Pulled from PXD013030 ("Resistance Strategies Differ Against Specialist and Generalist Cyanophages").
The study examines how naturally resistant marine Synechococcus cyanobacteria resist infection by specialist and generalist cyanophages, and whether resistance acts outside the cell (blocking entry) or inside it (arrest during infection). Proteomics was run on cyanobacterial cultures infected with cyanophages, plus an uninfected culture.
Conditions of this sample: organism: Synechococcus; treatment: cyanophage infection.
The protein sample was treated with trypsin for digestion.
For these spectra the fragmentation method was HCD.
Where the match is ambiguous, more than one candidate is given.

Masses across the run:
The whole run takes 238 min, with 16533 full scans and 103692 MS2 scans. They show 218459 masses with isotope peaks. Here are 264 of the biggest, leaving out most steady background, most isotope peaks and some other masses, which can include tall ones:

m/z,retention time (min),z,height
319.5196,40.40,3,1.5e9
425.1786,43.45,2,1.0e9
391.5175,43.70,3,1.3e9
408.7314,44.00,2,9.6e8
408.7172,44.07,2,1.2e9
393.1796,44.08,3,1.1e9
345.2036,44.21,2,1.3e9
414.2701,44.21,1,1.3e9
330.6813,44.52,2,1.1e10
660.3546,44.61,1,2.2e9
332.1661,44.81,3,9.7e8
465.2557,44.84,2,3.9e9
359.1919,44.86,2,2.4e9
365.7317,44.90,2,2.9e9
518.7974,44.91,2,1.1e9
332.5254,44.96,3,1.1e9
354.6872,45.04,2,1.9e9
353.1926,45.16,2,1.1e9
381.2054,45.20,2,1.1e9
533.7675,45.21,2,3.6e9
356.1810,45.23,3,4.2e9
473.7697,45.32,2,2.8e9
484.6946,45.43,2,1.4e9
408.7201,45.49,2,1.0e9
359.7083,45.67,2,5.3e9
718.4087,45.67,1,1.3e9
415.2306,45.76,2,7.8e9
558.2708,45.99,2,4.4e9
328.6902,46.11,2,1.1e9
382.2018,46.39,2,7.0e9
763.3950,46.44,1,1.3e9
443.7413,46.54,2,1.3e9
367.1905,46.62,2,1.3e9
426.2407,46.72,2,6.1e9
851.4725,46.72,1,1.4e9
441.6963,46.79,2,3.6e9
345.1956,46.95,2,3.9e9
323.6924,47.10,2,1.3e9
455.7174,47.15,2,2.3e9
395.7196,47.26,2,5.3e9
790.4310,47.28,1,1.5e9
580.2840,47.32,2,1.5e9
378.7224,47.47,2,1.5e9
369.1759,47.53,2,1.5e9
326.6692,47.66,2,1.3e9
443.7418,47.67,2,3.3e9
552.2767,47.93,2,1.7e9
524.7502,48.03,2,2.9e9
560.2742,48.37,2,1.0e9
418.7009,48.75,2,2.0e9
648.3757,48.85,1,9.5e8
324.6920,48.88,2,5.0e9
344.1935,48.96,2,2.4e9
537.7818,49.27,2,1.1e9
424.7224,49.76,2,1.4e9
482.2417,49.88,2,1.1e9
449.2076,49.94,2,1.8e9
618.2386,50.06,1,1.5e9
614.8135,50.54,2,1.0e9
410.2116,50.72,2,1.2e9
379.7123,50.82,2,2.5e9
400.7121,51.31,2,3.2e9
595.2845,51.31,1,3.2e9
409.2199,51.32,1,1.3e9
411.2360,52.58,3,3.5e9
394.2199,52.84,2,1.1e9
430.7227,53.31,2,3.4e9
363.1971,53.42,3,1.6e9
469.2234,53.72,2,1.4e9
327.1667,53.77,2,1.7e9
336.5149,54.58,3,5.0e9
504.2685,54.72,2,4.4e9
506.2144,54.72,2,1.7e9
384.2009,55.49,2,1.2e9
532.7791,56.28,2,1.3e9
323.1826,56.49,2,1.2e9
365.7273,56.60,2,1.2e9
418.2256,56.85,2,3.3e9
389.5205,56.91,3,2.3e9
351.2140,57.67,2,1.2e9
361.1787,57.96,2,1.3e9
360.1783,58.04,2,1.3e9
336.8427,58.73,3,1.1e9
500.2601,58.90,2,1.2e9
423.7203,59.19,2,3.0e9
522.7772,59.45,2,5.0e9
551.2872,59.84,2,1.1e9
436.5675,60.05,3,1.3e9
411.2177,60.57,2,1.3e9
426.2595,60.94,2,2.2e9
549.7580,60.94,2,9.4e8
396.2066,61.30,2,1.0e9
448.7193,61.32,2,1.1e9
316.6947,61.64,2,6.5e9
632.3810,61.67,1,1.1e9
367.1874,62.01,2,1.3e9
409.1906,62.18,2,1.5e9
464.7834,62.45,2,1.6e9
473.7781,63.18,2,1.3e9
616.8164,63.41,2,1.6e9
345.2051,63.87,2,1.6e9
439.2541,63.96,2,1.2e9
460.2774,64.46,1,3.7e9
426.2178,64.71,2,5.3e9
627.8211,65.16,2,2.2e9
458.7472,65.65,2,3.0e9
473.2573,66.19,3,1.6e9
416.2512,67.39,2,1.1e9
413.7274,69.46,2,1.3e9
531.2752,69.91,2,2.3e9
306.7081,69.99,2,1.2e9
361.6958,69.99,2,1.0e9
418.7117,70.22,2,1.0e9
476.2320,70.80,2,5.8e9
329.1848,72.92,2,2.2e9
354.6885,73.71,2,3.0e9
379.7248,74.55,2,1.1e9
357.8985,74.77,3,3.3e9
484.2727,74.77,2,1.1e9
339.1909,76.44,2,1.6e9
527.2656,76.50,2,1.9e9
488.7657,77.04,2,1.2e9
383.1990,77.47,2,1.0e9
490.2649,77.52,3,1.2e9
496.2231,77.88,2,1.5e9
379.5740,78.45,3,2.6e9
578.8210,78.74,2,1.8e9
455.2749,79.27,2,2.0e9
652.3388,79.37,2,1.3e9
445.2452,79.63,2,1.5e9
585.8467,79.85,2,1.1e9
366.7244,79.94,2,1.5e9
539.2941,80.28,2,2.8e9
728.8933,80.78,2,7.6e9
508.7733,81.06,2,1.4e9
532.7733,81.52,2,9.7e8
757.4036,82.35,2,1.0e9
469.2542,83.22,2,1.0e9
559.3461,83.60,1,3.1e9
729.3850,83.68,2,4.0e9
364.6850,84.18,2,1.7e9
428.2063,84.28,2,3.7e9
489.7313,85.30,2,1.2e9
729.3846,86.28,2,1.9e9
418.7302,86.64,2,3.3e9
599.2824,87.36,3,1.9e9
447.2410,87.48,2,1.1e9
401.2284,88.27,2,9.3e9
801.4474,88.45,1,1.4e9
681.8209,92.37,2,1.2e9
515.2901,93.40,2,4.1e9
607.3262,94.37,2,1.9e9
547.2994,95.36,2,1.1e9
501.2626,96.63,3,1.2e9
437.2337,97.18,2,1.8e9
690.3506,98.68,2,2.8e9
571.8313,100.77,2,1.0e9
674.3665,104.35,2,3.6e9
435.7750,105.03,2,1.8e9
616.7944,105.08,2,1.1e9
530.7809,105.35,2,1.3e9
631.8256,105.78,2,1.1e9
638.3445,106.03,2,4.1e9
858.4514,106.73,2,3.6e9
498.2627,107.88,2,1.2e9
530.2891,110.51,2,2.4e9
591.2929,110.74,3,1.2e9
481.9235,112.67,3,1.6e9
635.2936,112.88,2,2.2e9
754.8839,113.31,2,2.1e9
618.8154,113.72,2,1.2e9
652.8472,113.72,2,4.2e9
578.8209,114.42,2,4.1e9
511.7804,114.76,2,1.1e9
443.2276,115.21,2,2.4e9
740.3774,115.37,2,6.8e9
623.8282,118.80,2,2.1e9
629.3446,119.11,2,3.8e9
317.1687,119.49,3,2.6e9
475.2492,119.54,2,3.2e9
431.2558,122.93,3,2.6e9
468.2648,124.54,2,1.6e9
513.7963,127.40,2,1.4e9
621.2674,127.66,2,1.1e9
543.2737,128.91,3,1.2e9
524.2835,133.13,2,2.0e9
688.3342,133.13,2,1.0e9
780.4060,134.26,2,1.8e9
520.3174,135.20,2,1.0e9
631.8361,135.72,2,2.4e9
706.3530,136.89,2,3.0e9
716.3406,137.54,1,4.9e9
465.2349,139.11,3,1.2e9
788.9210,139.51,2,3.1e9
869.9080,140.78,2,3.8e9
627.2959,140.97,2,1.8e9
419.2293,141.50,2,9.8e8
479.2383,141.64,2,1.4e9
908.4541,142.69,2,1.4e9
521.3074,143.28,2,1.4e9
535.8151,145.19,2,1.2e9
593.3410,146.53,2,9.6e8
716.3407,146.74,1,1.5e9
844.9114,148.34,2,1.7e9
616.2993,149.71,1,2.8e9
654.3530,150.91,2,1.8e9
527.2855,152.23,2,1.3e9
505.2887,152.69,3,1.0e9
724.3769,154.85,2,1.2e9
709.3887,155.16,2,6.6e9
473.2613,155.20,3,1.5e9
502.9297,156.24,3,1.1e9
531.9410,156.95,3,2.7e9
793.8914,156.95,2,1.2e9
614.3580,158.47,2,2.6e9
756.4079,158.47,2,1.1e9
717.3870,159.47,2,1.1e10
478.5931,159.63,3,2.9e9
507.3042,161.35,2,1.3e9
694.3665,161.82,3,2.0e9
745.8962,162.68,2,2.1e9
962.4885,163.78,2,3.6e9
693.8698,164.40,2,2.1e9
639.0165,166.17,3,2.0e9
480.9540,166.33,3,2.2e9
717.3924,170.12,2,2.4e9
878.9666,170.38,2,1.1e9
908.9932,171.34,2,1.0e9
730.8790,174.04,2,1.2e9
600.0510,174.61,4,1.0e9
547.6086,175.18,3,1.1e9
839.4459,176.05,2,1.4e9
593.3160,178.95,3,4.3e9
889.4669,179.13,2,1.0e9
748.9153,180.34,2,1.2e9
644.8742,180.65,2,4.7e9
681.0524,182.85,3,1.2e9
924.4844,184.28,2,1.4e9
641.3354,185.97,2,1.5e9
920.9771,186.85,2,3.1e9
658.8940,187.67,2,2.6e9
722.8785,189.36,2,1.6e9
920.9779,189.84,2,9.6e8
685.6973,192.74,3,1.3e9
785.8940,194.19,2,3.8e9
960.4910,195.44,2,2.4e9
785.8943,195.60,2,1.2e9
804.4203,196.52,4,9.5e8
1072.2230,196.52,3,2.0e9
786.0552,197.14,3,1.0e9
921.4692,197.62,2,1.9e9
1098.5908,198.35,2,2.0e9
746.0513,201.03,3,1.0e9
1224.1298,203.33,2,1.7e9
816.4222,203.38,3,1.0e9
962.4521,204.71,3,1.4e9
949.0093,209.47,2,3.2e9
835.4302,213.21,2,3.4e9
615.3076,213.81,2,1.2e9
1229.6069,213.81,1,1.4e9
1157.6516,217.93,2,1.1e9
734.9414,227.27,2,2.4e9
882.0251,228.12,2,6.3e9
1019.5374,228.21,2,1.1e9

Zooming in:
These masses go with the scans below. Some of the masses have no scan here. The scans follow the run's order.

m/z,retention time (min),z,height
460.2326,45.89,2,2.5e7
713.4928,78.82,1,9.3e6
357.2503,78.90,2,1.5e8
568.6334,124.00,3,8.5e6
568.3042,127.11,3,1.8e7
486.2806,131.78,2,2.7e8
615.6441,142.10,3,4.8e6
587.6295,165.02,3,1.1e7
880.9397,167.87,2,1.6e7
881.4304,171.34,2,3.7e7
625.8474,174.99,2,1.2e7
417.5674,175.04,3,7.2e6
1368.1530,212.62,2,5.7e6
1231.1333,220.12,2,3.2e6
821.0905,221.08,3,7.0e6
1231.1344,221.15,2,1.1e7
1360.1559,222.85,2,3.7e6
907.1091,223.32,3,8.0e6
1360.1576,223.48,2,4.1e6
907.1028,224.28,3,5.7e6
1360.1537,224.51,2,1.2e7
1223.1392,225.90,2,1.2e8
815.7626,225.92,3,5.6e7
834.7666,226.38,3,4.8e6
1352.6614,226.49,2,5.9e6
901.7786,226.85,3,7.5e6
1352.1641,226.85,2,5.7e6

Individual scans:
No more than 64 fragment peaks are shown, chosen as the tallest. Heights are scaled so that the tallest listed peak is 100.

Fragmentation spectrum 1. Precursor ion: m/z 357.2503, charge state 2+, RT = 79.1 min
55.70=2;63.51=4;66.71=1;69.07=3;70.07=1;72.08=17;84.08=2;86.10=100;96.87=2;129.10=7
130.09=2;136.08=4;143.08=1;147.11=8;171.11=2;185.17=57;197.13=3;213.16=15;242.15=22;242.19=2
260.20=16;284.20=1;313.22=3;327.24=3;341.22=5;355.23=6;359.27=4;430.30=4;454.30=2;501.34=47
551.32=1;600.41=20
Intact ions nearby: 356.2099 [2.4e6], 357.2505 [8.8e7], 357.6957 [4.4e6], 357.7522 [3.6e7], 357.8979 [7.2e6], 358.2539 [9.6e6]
Ions assigned:
- V immonium, 72.08
- K-NH3 immonium, 84.08
- L/I immonium, 86.10
- y1-H2O, 129.10
- y1-NH3, 130.09
- int. AA, 143.08
- y1, 147.11
- int. VA, 171.11
- a2, 185.17
- b2, 213.16
- int. VAA, 242.15
- y2-H2O, 242.19
- y2, 260.20
- b3, 284.20
- a4, 327.24
- int. VAAV, 341.22
- b4, 355.23
- y3, 359.27
- y4, 430.30
- b5, 454.30
- y5, 501.34
- y6, 600.41
Sequence: IVAAVIK [0.99]

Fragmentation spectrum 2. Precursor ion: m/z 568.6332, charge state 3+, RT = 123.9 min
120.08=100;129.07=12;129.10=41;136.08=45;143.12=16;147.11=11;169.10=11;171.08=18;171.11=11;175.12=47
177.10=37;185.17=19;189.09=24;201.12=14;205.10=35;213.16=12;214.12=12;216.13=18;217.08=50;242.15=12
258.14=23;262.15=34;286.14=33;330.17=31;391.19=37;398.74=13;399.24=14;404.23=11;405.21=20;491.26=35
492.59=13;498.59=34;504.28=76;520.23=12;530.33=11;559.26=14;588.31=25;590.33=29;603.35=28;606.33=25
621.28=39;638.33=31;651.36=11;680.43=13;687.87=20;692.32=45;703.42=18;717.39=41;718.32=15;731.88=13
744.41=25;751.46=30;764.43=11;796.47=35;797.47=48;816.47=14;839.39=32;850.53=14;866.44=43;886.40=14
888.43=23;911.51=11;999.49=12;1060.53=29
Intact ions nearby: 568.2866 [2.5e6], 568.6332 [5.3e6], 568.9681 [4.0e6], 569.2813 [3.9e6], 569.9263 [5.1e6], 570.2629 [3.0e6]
Ions assigned:
- y1, 175.12
- a2, 189.09
- b2, 217.08
- y2, 262.15
- b3, 330.17
- y3, 391.19
- y4, 504.28
- y5, 603.35
- y11++, 638.33
- y12++, 687.87
- y6, 717.39
- y13++, 744.41
- b8, 888.43
- y9, 1060.53
Sequence: TDLVSKN(+0.98)EVNVLESR [0.95]

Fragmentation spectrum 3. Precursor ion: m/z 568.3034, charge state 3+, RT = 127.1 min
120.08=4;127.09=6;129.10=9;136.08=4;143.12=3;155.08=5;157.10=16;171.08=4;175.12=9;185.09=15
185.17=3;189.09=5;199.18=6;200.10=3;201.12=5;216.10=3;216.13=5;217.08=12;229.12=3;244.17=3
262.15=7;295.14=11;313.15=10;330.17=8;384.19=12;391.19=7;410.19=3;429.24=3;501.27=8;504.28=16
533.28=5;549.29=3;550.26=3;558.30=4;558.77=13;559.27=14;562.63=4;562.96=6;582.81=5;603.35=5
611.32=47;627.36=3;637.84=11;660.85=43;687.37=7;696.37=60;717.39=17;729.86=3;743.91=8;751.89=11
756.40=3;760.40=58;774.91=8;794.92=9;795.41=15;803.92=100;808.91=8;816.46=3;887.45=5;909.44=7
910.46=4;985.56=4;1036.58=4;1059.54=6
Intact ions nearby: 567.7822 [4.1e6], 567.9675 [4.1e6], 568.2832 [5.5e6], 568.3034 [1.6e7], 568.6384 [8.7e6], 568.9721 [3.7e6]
Relative to scan 2, the neutral mass is about 0.99 Da lighter. Shared peaks include that scan's b2, b3, y1, y2, y3, y4, y5 and y6. Moved by the same mass, divided by the ion's charge: scan 2's b8 to 887.45, y9 to 1059.54, y11++ to 637.84, y12++ to 687.37, y13++ to 743.91.
Ions assigned:
- y1, 175.12
- a2, 189.09
- b2, 217.08
- y2, 262.15
- b3, 330.17
- y3, 391.19
- b4, 429.24
- y4, 504.28
- precursor-NH3+++, 562.63
- precursor-NH3+++ isotope, 562.96
- y5, 603.35
- y11++, 637.84
- y12++, 687.37
- y6, 717.39
- y13++, 743.91
- y7, 816.46
- b8, 887.45
- y9, 1059.54
Sequence: TDLVSKNEVNVLESR [0.99]

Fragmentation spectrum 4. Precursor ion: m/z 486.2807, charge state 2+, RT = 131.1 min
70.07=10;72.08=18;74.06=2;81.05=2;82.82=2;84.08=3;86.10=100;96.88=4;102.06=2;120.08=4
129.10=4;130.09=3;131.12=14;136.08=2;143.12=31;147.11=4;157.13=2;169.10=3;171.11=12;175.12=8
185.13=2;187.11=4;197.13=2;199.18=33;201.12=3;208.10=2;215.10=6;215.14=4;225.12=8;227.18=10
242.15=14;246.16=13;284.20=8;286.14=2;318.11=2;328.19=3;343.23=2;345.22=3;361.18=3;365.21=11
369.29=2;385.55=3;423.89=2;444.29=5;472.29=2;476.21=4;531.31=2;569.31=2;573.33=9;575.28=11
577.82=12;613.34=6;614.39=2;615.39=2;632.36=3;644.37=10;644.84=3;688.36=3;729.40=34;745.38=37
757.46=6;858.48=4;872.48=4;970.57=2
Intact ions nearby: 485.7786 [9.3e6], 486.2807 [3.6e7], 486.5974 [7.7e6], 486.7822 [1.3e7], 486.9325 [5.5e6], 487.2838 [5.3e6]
Ions assigned:
- V immonium, 72.08
- L/I immonium, 86.10
- int. LG-CO, 143.12
- int. LG, 171.11
- y1, 175.12
- int. VD-CO, 187.11
- a2, 199.18
- int. VD, 215.10
- b2, 227.18
- y2, 246.16
- b3, 284.20
- int. LVD, 328.19
- y3, 361.18
- y4, 476.21
- y5, 575.28
- y6, 688.36
- y7, 745.38
- y8, 858.48
Sequence: LLGLVDDAR [0.99]

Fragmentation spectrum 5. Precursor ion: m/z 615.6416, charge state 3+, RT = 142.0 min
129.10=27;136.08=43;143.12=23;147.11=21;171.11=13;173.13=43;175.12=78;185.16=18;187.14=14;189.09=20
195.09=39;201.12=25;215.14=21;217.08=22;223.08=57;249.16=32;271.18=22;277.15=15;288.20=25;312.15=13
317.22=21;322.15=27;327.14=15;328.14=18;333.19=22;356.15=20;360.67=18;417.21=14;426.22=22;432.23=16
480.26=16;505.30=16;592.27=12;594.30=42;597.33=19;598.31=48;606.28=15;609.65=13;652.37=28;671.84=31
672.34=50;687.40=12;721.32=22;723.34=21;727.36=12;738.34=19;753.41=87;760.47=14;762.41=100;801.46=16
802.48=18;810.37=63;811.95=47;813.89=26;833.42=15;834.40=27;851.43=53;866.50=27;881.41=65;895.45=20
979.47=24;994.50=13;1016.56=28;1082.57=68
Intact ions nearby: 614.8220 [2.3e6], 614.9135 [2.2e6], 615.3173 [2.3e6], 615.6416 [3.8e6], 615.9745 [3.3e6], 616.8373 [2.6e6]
Ions assigned:
- y1, 175.12
- y3, 333.19
- b6-H2O++, 360.67
- b7++, 426.22
- y4, 480.26
- b5-NH3, 592.27
- y5, 594.30
- b6-NH3, 721.32
- y6, 723.34
- b6, 738.34
- y7, 810.37
- b7-H2O, 833.42
- b7-NH3, 834.40
- b7, 851.43
- y8, 881.41
- y9, 994.50
Sequence: QETHLELIASENFASR [0.99]

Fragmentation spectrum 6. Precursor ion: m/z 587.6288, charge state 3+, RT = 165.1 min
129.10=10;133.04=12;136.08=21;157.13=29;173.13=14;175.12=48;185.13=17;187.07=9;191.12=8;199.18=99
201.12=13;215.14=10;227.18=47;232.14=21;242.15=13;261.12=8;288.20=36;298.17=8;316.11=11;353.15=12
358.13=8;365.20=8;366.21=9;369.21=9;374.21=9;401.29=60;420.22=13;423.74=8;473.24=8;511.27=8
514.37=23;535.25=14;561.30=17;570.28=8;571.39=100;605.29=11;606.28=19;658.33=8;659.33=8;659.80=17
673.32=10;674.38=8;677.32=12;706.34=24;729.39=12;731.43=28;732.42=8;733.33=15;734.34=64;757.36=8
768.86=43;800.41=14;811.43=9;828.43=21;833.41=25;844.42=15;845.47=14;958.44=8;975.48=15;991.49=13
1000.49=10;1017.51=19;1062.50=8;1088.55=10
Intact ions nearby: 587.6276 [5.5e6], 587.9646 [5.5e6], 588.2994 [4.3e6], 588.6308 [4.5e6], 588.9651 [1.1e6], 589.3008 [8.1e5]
Ions assigned:
- C(cam) immonium, 133.04
- y1, 175.12
- int. EG, 187.07
- a2, 199.18
- b2, 227.18
- y2, 288.20
- int. EEG, 316.11
- int. AGDN, 358.13
- y6++, 366.21
- y3, 401.29
- y4, 514.37
- y5, 571.39
- b6, 673.32
- y6, 731.43
- y7, 845.47
- y9-NH3, 1000.49
- y9, 1017.51
- y10, 1088.55
Sequence: LLEEGMAGDNC(+57.02)GLLLR [0.99]

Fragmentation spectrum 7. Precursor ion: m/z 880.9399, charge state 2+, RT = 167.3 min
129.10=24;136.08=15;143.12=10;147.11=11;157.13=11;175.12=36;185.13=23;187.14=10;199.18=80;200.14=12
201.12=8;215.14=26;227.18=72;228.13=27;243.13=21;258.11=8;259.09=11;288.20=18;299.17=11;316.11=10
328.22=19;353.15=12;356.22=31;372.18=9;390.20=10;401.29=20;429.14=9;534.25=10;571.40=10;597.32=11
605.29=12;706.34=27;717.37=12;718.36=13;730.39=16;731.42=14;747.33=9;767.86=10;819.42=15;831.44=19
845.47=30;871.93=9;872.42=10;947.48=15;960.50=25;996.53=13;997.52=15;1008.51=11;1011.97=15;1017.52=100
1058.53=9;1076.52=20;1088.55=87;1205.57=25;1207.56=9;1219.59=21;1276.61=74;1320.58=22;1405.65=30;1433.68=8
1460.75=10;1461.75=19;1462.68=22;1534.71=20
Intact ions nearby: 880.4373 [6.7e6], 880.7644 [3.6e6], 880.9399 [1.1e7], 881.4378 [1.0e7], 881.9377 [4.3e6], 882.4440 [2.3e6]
Same neutral mass as scan 6, in a different charge state, but 2 min later. Shared peaks include scan 6's y1, y2, y3, y5, y6, y7, y9 and y10.
Ions assigned:
- y1, 175.12
- a2, 199.18
- int. LE-CO, 215.14
- b2, 227.18
- int. LE, 243.13
- int. EE, 259.09
- y2, 288.20
- int. EEG, 316.11
- a3, 328.22
- b3, 356.22
- int. LEE, 372.18
- y3, 401.29
- y5, 571.40
- y6, 731.42
- y14++, 767.86
- y7, 845.47
- precursor-H2O++, 871.93
- precursor-NH3++, 872.42
- y8, 960.50
- y9, 1017.52
- y10, 1088.55
- y11, 1219.59
- y12, 1276.61
- y13, 1405.65
- y14, 1534.71
Sequence: LLEEGMAGDNC(+57.02)GLLLR [0.99]
Likely co-fragmented peptide: ALLGEAEEQITATEER, 2+, precursor 880.44. Ions: b2 185.13, y4 534.25, y5 605.29, y6 706.34, y7 819.42, y8 947.48, y9 1076.52, y10 1205.57

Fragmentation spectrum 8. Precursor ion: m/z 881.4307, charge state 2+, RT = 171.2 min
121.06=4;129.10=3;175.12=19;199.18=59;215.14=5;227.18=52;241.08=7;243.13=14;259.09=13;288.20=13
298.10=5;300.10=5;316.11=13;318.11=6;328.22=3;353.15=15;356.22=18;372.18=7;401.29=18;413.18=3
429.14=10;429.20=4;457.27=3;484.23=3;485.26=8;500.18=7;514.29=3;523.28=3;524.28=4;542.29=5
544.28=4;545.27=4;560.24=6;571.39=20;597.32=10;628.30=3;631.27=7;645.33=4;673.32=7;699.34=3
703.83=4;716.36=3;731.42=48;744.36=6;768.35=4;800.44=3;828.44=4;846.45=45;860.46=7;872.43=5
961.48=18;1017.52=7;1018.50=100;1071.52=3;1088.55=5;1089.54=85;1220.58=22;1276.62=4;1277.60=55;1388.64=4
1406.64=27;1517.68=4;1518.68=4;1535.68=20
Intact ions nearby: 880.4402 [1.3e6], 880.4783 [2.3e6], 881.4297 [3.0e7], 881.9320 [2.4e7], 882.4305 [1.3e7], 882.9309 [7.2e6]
Relative to scan 7, this peptide measures about 0.98 Da heavier. Recurring here: scan 7's b2, b3, y1, y2, y3, y5 and y6. Moved by the same mass: that scan's y7 to 846.45, y8 to 961.48, y9 to 1018.50, y10 to 1089.54, y11 to 1220.58.
Ions assigned:
- y1, 175.12
- a2, 199.18
- int. LE-CO, 215.14
- b2, 227.18
- int. EE-H2O, 241.08
- int. LE, 243.13
- int. EE, 259.09
- y2, 288.20
- int. EEG-H2O, 298.10
- int. EGM-H2O, 300.10
- int. EEG, 316.11
- int. EGM, 318.11
- a3, 328.22
- b3, 356.22
- int. LEE, 372.18
- y3, 401.29
- int. LEEG, 429.20
- a4, 457.27
- b4, 485.26
- b5-H2O, 524.28
- y10++, 545.27
- y5, 571.39
- a6, 645.33
- b6, 673.32
- y13++, 703.83
- a7, 716.36
- y6, 731.42
- b7, 744.36
- y14++, 768.35
- y7, 846.45
- precursor-H2O++, 872.43
- y8, 961.48
- y9, 1018.50
- y10, 1089.54
- y11, 1220.58
- y12, 1277.60
- y13-H2O, 1388.64
- y13, 1406.64
- y14-H2O, 1517.68
- y14-H2O isotope, 1518.68
- y14, 1535.68
Sequence: LLEEGMAGDN(+0.98)C(+57.02)GLLLR [0.99]

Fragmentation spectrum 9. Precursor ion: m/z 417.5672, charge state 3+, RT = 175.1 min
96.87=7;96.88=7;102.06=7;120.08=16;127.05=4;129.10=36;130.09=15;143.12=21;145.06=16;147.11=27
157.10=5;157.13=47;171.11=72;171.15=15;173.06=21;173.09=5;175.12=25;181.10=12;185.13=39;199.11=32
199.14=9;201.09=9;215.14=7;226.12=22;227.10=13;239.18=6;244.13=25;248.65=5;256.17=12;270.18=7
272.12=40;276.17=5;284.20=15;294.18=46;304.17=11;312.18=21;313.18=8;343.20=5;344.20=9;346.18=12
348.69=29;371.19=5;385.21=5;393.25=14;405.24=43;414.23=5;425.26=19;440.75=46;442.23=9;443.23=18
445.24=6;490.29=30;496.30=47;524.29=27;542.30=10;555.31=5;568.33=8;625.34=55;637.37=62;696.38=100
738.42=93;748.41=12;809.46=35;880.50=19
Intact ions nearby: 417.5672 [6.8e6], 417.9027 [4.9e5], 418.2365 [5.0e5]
Ions assigned:
- E immonium, 102.06
- int. GV-CO, 129.10
- int. VA-CO, 143.12
- a2, 145.06
- int. GV, 157.10
- int. AL-CO, 157.13
- int. VA, 171.11
- int. VV-CO, 171.15
- b2, 173.06
- int. AE-CO, 173.09
- y1, 175.12
- int. AL, 185.13
- int. VV, 199.14
- int. AE, 201.09
- a3, 244.13
- y4++, 248.65
- int. GVV, 256.17
- int. VVA, 270.18
- b3, 272.12
- int. VAL, 284.20
- y5-H2O++, 304.17
- y2, 312.18
- y5++, 313.18
- a4, 343.20
- y6++, 348.69
- b4, 371.19
- int. ALAE, 385.21
- y7++, 405.24
- a5, 414.23
- y3, 425.26
- y8++, 440.75
- b5, 442.23
- y9++, 490.29
- y4, 496.30
- b6, 555.31
- y11++, 568.33
- y5, 625.34
- y6, 696.38
- y7, 809.46
- y8, 880.50
Sequence: N(+0.98)GVVALAEALHR [0.99]

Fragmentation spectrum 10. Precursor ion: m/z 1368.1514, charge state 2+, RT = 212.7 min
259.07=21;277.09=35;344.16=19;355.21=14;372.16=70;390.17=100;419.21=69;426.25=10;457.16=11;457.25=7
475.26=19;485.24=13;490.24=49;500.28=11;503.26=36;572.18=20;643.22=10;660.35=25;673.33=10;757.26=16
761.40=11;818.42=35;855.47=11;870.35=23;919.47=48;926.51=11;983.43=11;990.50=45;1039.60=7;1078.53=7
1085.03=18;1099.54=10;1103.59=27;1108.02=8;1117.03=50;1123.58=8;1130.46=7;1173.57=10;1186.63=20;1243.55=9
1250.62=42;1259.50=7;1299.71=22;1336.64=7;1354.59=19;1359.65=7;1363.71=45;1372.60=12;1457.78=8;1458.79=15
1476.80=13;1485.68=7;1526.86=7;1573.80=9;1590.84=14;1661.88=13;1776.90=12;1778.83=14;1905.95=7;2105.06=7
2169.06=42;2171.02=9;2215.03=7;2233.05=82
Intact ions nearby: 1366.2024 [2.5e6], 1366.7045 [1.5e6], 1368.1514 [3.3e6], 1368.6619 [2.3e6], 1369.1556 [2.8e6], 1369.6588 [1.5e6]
Ions assigned:
- b2-H2O, 259.07
- b2, 277.09
- b3-H2O, 372.16
- b3, 390.17
- int. PDDE, 457.16
- a4, 475.26
- b4-H2O, 485.24
- b4, 503.26
- int. PDDED, 572.18
- int. PDDEDA, 643.22
- y21-H2O++, 1108.02
- y21++, 1117.03
- y22++, 1173.57
- y12, 1250.62
- b11, 1259.50
- b12-H2O, 1354.59
- precursor-NH3++, 1359.65
- y13, 1363.71
- b12, 1372.60
- y14-H2O, 1458.79
- y14, 1476.80
- b13, 1485.68
- y15-NH3, 1573.80
- y15, 1590.84
- y16, 1661.88
- y17, 1776.90
- y18, 1905.95
- y21-H2O, 2215.03
- y21, 2233.05
Sequence: EM(+15.99)LLPDDEDANIIMLATGTGIAPM(+31.99)R [0.20] or EM(+15.99)LLPDDEDANIIM(+31.99)LATGTGIAPMR [0.20] or something unlisted [0.60]
The doubt is over which residue is modified.

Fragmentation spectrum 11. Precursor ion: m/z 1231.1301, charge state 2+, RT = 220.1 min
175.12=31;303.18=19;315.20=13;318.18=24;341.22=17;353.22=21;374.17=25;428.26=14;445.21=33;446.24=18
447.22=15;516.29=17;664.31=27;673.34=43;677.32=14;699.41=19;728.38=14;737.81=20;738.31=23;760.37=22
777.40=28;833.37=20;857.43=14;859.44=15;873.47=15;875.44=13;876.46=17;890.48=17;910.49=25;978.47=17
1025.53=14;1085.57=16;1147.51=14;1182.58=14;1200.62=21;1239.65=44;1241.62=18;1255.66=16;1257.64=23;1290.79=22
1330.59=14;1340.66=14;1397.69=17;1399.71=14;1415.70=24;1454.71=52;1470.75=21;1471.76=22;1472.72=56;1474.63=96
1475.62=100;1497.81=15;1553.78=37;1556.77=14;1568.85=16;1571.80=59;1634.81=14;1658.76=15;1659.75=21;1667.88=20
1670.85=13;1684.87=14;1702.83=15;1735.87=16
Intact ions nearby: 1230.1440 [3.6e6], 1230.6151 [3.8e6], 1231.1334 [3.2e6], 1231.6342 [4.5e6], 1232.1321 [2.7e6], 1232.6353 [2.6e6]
Ions assigned:
- y1, 175.12
- y3, 303.18
- b3, 341.22
- b5, 664.31
- b6-NH3, 760.37
- b6, 777.40
- y8-H2O, 857.43
- b7-NH3, 873.47
- y8, 875.44
- b7, 890.48
- b10-H2O, 1085.57
- y11-H2O, 1182.58
- y11, 1200.62
- y12, 1257.64
- y13-H2O, 1340.66
- y14-H2O, 1397.69
- y14, 1415.70
- y15-H2O, 1454.71
- y15, 1472.72
- y16-H2O, 1553.78
- y16, 1571.80
- y17, 1684.87
Sequence: LINYC(+57.02)LIVGGTGPLDEW(+15.99)GIAGAR [0.70] or something unlisted [0.30]

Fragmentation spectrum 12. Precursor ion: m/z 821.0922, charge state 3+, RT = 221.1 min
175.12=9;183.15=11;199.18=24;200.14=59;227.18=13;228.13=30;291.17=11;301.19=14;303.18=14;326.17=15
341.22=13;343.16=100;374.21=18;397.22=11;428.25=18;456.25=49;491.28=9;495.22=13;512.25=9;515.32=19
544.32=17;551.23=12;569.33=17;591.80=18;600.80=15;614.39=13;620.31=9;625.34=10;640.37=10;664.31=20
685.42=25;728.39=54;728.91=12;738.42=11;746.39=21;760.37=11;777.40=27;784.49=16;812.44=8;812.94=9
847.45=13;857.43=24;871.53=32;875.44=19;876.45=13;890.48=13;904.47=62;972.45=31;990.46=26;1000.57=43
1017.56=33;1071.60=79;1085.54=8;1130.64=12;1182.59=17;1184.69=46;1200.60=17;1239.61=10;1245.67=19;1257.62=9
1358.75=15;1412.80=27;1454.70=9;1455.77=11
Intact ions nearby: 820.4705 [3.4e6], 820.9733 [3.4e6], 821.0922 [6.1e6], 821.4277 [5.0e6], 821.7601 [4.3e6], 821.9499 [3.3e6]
Ions assigned:
- y1, 175.12
- a2, 199.18
- b2, 227.18
- y3, 303.18
- int. PLD, 326.17
- b3, 341.22
- y4, 374.21
- y6, 544.32
- int. INYC(+57.02), 551.23
- y11-H2O++, 591.80
- y11++, 600.80
- y12-H2O++, 620.31
- b5, 664.31
- y7, 746.39
- b6-NH3, 760.37
- b6, 777.40
- y8-H2O, 857.43
- y8, 875.44
- b7, 890.48
- y9-H2O, 972.45
- y9, 990.46
- y10-H2O, 1085.54
- y11-H2O, 1182.59
- y11, 1200.60
- y12-H2O, 1239.61
- y12, 1257.62
- y15-H2O, 1454.70
Sequence: LINYC(+57.02)LIVGGTGPLDEW(+15.99)GIAGAR [0.90]

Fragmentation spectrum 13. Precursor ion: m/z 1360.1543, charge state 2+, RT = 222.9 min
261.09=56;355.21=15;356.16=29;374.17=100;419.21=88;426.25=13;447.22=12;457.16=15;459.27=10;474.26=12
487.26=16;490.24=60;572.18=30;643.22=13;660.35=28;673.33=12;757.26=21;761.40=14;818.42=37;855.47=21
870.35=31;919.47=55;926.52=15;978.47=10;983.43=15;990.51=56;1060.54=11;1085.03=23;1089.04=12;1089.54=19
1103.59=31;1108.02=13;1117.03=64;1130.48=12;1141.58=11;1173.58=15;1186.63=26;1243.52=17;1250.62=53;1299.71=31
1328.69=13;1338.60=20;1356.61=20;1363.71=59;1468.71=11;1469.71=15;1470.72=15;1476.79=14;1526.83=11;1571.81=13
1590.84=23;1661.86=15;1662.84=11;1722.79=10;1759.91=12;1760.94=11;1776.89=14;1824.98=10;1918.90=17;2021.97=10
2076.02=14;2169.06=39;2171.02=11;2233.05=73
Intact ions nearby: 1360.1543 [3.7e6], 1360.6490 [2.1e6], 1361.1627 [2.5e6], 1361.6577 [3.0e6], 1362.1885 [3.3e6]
Ions assigned:
- b2, 261.09
- b3-H2O, 356.16
- b3, 374.17
- y3, 419.21
- y4-CH4SO, 426.25
- int. PDDE, 457.16
- a4, 459.27
- b4, 487.26
- y4, 490.24
- int. PDDED, 572.18
- y6, 660.35
- y7, 761.40
- y8, 818.42
- y9-CH4SO, 855.47
- y9, 919.47
- y10, 990.51
- y21-CH4SO++, 1085.03
- y11, 1103.59
- y21-H2O++, 1108.02
- y21++, 1117.03
- y22-CH4SO++, 1141.58
- y22++, 1173.58
- y12-CH4SO, 1186.63
- b11, 1243.52
- y12, 1250.62
- y13-CH4SO, 1299.71
- b12-H2O, 1338.60
- b12, 1356.61
- y13, 1363.71
- y14, 1476.79
- y15, 1590.84
- y16, 1661.86
- y17, 1776.89
- y21-CH4SO, 2169.06
- y21, 2233.05
Sequence: EMLLPDDEDANIIM(+15.99)LATGTGIAPM(+15.99)R [0.99]

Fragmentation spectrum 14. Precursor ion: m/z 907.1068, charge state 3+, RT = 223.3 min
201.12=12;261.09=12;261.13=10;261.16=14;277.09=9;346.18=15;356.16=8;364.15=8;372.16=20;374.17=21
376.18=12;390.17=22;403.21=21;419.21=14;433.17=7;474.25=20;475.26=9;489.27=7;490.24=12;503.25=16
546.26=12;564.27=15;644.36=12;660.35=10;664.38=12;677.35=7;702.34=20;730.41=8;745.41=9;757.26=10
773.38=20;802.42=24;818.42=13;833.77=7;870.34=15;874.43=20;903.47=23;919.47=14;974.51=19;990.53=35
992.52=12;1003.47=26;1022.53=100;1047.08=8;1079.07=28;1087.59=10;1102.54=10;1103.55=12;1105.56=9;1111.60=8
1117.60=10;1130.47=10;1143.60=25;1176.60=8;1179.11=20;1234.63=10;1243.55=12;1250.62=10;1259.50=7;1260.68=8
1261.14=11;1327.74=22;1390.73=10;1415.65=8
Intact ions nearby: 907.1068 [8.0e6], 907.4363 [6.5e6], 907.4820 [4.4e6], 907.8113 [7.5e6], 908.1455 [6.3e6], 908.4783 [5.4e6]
Ions assigned:
- b2, 277.09
- b3-H2O, 372.16
- b3, 390.17
- y3, 403.21
- y4, 474.25
- a4, 475.26
- b4, 503.25
- y6, 644.36
- y7, 745.41
- y8, 802.42
- y9, 903.47
- y10, 974.51
- y11, 1087.59
- y12, 1234.63
- b11, 1259.50
Sequence: EM(+15.99)LLPDDEDANIIM(+15.99)LATGTGIAPMR [0.99]

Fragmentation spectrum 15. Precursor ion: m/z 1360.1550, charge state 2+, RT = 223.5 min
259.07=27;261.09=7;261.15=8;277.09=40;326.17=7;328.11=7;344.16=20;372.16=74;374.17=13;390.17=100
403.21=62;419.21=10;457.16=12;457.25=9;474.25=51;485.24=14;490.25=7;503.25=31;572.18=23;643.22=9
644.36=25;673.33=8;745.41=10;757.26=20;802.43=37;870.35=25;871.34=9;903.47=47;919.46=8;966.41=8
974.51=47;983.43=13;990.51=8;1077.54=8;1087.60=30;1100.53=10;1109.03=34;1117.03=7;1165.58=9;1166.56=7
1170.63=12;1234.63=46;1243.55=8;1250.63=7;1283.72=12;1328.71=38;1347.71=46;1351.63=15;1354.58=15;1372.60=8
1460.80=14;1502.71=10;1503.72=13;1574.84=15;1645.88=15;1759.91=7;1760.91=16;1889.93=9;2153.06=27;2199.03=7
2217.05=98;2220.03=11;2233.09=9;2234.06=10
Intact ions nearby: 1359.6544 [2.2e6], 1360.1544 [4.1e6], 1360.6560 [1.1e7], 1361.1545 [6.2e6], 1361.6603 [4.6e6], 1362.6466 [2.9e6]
The same neutral mass as scan 14, in a different charge state and at about the same time. Shared peaks include that scan's y4, y6, y7, y8, y9, y10, y11 and y12.
Ions assigned:
- b2-H2O, 259.07
- b2, 277.09
- b3-CH4SO, 326.17
- int. PDD, 328.11
- b3-H2O, 372.16
- b3, 390.17
- y3, 403.21
- int. PDDE, 457.16
- y4, 474.25
- b4-H2O, 485.24
- b4, 503.25
- int. PDDED, 572.18
- int. PDDEDA, 643.22
- y6, 644.36
- y7, 745.41
- y8, 802.43
- y9, 903.47
- y10, 974.51
- y11, 1087.60
- y21++, 1109.03
- y22++, 1165.58
- y12-CH4SO, 1170.63
- y12, 1234.63
- y13-CH4SO, 1283.72
- y13, 1347.71
- precursor-NH3++, 1351.63
- b12-H2O, 1354.58
- b12, 1372.60
- y14, 1460.80
- y15, 1574.84
- y16, 1645.88
- y17, 1760.91
- y21-CH4SO, 2153.06
- y21-H2O, 2199.03
- y21, 2217.05
Sequence: EM(+15.99)LLPDDEDANIIM(+15.99)LATGTGIAPMR [0.99]

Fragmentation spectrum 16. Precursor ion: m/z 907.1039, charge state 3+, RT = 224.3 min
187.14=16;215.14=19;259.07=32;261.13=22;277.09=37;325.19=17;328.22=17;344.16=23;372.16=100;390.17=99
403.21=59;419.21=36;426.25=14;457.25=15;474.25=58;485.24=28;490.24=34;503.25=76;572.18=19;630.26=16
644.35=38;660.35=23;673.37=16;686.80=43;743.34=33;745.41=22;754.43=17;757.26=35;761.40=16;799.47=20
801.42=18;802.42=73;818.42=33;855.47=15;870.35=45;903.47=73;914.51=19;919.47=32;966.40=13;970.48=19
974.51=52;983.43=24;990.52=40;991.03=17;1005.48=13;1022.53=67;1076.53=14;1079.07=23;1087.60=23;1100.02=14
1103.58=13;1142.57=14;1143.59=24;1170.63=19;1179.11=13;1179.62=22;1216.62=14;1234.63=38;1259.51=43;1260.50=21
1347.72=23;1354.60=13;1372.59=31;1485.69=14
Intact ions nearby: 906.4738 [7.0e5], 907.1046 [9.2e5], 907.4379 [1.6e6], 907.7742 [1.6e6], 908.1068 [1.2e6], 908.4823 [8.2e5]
Same neutral mass as scan 15, in a different charge state. Shared peaks include that scan's y6, y7, y8, y9, y10, y11, y12 and y13.
Ions assigned:
- b2-H2O, 259.07
- int. M(+15.99)L, 261.13
- b2, 277.09
- b3-H2O, 372.16
- b3, 390.17
- y3, 403.21
- y4, 474.25
- b4-H2O, 485.24
- b4, 503.25
- int. PDDED, 572.18
- y6, 644.35
- y7, 745.41
- y8, 802.42
- y9, 903.47
- y10, 974.51
- y11, 1087.60
- y21-H2O++, 1100.02
- y12-CH4SO, 1170.63
- y12-H2O, 1216.62
- y12, 1234.63
- b11, 1259.51
- y13, 1347.72
- b12, 1372.59
- b13, 1485.69
Sequence: EM(+15.99)LLPDDEDANIIM(+15.99)LATGTGIAPMR [0.99]

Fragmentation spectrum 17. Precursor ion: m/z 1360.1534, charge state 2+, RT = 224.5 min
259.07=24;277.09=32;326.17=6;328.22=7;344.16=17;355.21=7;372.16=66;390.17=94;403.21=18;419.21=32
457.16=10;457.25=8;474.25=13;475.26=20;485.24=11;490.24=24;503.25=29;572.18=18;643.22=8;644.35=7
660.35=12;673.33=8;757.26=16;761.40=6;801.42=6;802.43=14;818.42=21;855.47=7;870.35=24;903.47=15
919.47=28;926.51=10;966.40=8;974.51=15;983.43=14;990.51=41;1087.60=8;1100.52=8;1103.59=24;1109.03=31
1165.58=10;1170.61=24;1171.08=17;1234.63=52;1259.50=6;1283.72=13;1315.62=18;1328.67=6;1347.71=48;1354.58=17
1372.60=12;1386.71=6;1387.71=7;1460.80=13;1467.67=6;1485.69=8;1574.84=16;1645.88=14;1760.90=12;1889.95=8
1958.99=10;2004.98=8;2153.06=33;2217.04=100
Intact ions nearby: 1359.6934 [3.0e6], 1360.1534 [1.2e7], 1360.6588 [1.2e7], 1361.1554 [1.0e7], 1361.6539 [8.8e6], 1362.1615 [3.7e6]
Same precursor as scan 13, but 2 min later. A modification may sit on another residue here, which would move the fragments between the two sites. The peaks in common include scan 13's y3, y4, y6, y7, y8, y9, y10 and y11.
Ions assigned:
- b2-H2O, 259.07
- b2, 277.09
- b3-CH4SO, 326.17
- y3-CH4SO, 355.21
- b3-H2O, 372.16
- b3, 390.17
- y3, 419.21
- int. PDDE, 457.16
- a4, 475.26
- b4-H2O, 485.24
- y4, 490.24
- b4, 503.25
- int. PDDED, 572.18
- int. PDDEDA, 643.22
- y6, 660.35
- y7, 761.40
- y8, 818.42
- y9-CH4SO, 855.47
- y9, 919.47
- y10-CH4SO, 926.51
- y10, 990.51
- y21-NH3++, 1100.52
- y11, 1103.59
- y21++, 1109.03
- y22++, 1165.58
- y12, 1234.63
- b11, 1259.50
- y13-CH4SO, 1283.72
- y13, 1347.71
- b12-H2O, 1354.58
- b12, 1372.60
- y14, 1460.80
- b13-H2O, 1467.67
- b13, 1485.69
- y15, 1574.84
- y16, 1645.88
- y17, 1760.90
- y18, 1889.95
- y19, 2004.98
- y21-CH4SO, 2153.06
- y21, 2217.04
Sequence: EM(+15.99)LLPDDEDANIIMLATGTGIAPM(+15.99)R [0.99]

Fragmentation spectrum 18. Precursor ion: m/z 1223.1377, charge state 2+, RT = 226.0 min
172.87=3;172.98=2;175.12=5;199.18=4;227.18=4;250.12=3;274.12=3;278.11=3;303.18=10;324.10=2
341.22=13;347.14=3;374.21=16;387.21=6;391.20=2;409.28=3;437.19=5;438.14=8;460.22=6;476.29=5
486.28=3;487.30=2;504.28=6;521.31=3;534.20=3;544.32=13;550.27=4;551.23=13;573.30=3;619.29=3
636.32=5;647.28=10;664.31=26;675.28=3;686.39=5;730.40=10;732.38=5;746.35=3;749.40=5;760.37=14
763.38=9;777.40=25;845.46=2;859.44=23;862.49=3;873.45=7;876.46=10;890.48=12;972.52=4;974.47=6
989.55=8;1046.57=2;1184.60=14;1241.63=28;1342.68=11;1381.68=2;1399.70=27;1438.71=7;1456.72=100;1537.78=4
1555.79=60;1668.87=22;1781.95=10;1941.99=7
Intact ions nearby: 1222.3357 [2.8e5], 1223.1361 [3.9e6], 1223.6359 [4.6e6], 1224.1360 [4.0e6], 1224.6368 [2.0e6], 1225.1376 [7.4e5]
Compared with scan 12, this peptide measures about 15.99 Da lighter. Shared peaks include scan 12's b3, b5, b6, b7, y1, y3, y4 and y6. Moved by the same mass: that scan's y7 to 730.40, y8 to 859.44, y9 to 974.47, y11 to 1184.60, y12 to 1241.63.
Ions assigned:
- y1, 175.12
- a2, 199.18
- b2, 227.18
- int. NY-CO, 250.12
- int. C(+57.02)L, 274.12
- int. NY, 278.11
- y3, 303.18
- int. YC(+57.02), 324.10
- b3, 341.22
- y4, 374.21
- int. C(+57.02)LI, 387.21
- int. INY, 391.20
- int. YC(+57.02)L, 437.19
- int. NYC(+57.02), 438.14
- a4, 476.29
- b4-H2O, 486.28
- y5, 487.30
- b4, 504.28
- y6, 544.32
- int. YC(+57.02)LI, 550.27
- int. INYC(+57.02), 551.23
- a5, 636.32
- b5-NH3, 647.28
- b5, 664.31
- y7, 730.40
- a6, 749.40
- b6-NH3, 760.37
- b6, 777.40
- y8, 859.44
- a7, 862.49
- b7-NH3, 873.45
- b7, 890.48
- b8-NH3, 972.52
- y9, 974.47
- b8, 989.55
- b9, 1046.57
- y11, 1184.60
- y12, 1241.63
- y13, 1342.68
- y14-H2O, 1381.68
- y14, 1399.70
- y15-H2O, 1438.71
- y15, 1456.72
- y16-H2O, 1537.78
- y16, 1555.79
- y17, 1668.87
- y18, 1781.95
- y19, 1941.99
Sequence: LINYC(+57.02)LIVGGTGPLDEWGIAGAR [0.99]

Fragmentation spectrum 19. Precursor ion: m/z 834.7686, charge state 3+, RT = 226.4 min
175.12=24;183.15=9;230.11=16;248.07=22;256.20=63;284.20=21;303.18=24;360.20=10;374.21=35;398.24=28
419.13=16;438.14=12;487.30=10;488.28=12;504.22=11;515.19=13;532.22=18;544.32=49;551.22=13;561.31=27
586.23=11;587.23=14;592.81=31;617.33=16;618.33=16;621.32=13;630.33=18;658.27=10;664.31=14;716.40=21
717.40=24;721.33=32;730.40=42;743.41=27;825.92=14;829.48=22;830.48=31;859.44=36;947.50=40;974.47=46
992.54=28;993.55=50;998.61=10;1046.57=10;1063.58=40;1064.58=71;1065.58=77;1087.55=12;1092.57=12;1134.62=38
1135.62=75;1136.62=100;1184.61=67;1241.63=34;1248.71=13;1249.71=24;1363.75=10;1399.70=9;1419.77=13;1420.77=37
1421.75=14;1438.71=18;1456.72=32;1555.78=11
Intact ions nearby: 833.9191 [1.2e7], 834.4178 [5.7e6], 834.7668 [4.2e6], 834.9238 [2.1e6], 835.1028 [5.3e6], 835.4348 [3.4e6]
Against scan 18, this peptide measures about 57.02 Da heavier. Shared peaks include that scan's y7, y8, y9, y11, y12, y14, y15 and y16. Shifted by that mass: that scan's b2 to 284.20, b3 to 398.24, b4 to 561.31, b5 to 721.33, b7 to 947.50.
Ions assigned:
- y1, 175.12
- a2, 256.20
- b2, 284.20
- y3, 303.18
- y4, 374.21
- b3, 398.24
- int. NYC(+57.02), 438.14
- y5, 487.30
- y6, 544.32
- int. INYC(+57.02), 551.22
- b4, 561.31
- y11++, 592.81
- y12++, 621.32
- b5, 721.33
- y7, 730.40
- y8, 859.44
- b7, 947.50
- y9, 974.47
- b8, 1046.57
- y10, 1087.55
- y11, 1184.61
- y12, 1241.63
- y14, 1399.70
- y15-H2O, 1438.71
- y15, 1456.72
- y16, 1555.78
Sequence: (+57.02)-LINYC(+57.02)LIVGGTGPLDEWGIAGAR [0.50] or something unlisted [0.50]

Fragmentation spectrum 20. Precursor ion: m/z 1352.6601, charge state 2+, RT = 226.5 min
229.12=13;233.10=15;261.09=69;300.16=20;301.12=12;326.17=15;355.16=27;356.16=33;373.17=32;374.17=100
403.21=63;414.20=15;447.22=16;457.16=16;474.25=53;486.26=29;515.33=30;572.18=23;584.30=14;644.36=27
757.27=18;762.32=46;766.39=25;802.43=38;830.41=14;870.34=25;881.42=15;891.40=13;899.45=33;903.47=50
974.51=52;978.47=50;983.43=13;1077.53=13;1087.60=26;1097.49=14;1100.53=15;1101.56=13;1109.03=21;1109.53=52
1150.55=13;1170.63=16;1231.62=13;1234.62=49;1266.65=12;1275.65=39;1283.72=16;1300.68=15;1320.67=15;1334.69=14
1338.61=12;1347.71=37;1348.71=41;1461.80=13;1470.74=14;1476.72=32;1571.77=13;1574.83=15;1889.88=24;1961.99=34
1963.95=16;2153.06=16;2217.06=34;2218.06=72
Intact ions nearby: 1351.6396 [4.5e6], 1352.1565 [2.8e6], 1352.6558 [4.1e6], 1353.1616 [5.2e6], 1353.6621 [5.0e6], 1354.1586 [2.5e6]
Ions assigned:
- a2, 233.10
- b2, 261.09
- int. DAN, 301.12
- int. LPD, 326.17
- b3-H2O, 356.16
- b3, 374.17
- y3, 403.21
- int. DANI, 414.20
- int. PDDE, 457.16
- y4, 474.25
- int. PDDED, 572.18
- y6, 644.36
- y8, 802.43
- y9, 903.47
- y10, 974.51
- y11, 1087.60
- y21-NH3++, 1100.53
- y21++, 1109.03
- y21++ isotope, 1109.53
- y12-CH4SO, 1170.63
- y12, 1234.62
- y13-CH4SO, 1283.72
- y13, 1347.71
- y13 isotope, 1348.71
- y15, 1574.83
- y21-CH4SO, 2153.06
- y21, 2217.06
- y21 isotope, 2218.06
Sequence: EMLLPDDEDANIIM(+15.99)LATGTGIAPMR as its M+1 isotope [0.99]

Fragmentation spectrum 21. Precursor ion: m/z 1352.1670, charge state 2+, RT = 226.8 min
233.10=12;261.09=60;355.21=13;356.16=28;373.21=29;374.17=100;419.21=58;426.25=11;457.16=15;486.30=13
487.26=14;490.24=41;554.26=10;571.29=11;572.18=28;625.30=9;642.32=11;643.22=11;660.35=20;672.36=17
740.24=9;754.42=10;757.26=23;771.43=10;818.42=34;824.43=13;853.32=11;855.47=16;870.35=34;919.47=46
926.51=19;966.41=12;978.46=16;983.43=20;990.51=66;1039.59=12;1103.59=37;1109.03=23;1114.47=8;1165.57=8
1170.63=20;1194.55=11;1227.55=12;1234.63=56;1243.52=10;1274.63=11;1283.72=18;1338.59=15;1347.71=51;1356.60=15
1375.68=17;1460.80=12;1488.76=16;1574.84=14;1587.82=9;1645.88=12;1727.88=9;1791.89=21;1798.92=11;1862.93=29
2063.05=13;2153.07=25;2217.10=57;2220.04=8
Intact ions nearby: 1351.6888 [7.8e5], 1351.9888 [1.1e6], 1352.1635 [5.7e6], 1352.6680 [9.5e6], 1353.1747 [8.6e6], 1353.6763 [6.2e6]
Compared with scan 16, the neutral mass is about 15.97 Da lighter. The peaks in common include scan 16's y12 and y13. Shifted by that mass: that scan's b11 to 1243.52, b12 to 1356.60.
Ions assigned:
- a2, 233.10
- b2, 261.09
- y3-CH4SO, 355.21
- b3-H2O, 356.16
- b3, 374.17
- y3, 419.21
- y4-CH4SO, 426.25
- int. PDDE, 457.16
- b4, 487.26
- y4, 490.24
- int. PDDED, 572.18
- int. PDDEDA, 643.22
- y6, 660.35
- y8-CH4SO, 754.42
- y8, 818.42
- y9-CH4SO, 855.47
- y9, 919.47
- y10-CH4SO, 926.51
- y10, 990.51
- y11-CH4SO, 1039.59
- y11, 1103.59
- y21++, 1109.03
- y22++, 1165.57
- y12-CH4SO, 1170.63
- y12, 1234.63
- b11, 1243.52
- y13-CH4SO, 1283.72
- b12-H2O, 1338.59
- y13, 1347.71
- b12, 1356.60
- y14, 1460.80
- y15, 1574.84
- y16, 1645.88
- y21-CH4SO, 2153.07
Sequence: EMLLPDDEDANIIMLATGTGIAPM(+15.99)R [0.90]

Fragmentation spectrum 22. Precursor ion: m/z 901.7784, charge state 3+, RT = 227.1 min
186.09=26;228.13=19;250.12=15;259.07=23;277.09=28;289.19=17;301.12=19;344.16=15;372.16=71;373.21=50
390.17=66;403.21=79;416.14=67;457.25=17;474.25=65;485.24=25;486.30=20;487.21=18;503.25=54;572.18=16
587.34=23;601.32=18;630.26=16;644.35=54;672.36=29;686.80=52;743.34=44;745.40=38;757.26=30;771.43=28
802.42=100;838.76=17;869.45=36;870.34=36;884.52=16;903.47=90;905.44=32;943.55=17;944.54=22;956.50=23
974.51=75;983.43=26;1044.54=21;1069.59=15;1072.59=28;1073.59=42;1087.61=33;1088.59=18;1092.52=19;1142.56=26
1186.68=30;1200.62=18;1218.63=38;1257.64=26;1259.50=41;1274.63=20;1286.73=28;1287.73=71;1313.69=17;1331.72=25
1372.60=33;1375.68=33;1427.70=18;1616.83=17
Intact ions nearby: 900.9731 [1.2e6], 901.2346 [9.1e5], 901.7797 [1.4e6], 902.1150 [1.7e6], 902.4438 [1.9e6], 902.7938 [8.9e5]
Against scan 16, the neutral mass is about 15.98 Da lighter. The peaks in common include scan 16's b12, y3, y4, y6, y7, y8, y9 and y10. Shifted by that mass: that scan's y12 to 1218.63, y13 to 1331.72.
Ions assigned:
- int. AN, 186.09
- int. NI, 228.13
- b2-H2O, 259.07
- b2, 277.09
- int. DAN, 301.12
- b3-H2O, 372.16
- y7++, 373.21
- b3, 390.17
- y3, 403.21
- y4, 474.25
- b4-H2O, 485.24
- b4, 503.25
- int. PDDED, 572.18
- y5, 587.34
- y6, 644.35
- y7, 745.40
- y8, 802.42
- y9, 903.47
- y10-H2O, 956.50
- y10, 974.51
- y11-H2O, 1069.59
- y21-NH3++, 1092.52
- y12-H2O, 1200.62
- y12, 1218.63
- b11, 1259.50
- y13, 1331.72
- b12, 1372.60
Sequence: EM(+15.99)LLPDDEDANIIMLATGTGIAPMR [0.99]

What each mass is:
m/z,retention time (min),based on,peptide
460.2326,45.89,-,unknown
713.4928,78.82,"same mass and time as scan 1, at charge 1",IVAAVIK
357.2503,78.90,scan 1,IVAAVIK
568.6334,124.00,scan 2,TDLVSKN(+0.98)EVNVLESR
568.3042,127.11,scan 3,TDLVSKNEVNVLESR
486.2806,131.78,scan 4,LLGLVDDAR
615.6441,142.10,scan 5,QETHLELIASENFASR
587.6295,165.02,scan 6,LLEEGMAGDNC(+57.02)GLLLR
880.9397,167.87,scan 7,LLEEGMAGDNC(+57.02)GLLLR
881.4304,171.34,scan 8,LLEEGMAGDN(+0.98)C(+57.02)GLLLR
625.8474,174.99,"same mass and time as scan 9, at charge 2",N(+0.98)GVVALAEALHR
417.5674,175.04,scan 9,N(+0.98)GVVALAEALHR
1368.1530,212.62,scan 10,EM(+15.99)LLPDDEDANIIMLATGTGIAPM(+31.99)R (only a guess)
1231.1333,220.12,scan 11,LINYC(+57.02)LIVGGTGPLDEW(+15.99)GIAGAR (uncertain)
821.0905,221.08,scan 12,LINYC(+57.02)LIVGGTGPLDEW(+15.99)GIAGAR
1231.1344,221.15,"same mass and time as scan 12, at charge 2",LINYC(+57.02)LIVGGTGPLDEW(+15.99)GIAGAR
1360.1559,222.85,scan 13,EMLLPDDEDANIIM(+15.99)LATGTGIAPM(+15.99)R
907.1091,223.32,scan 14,EM(+15.99)LLPDDEDANIIM(+15.99)LATGTGIAPMR
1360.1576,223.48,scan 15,EM(+15.99)LLPDDEDANIIM(+15.99)LATGTGIAPMR
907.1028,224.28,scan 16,EM(+15.99)LLPDDEDANIIM(+15.99)LATGTGIAPMR
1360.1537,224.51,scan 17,EM(+15.99)LLPDDEDANIIMLATGTGIAPM(+15.99)R
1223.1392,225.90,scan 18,LINYC(+57.02)LIVGGTGPLDEWGIAGAR
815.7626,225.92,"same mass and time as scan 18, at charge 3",LINYC(+57.02)LIVGGTGPLDEWGIAGAR
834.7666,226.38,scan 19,(+57.02)-LINYC(+57.02)LIVGGTGPLDEWGIAGAR (uncertain)
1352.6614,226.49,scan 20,EMLLPDDEDANIIM(+15.99)LATGTGIAPMR as its M+1 isotope
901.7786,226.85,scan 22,EM(+15.99)LLPDDEDANIIMLATGTGIAPMR
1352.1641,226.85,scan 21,EMLLPDDEDANIIMLATGTGIAPM(+15.99)R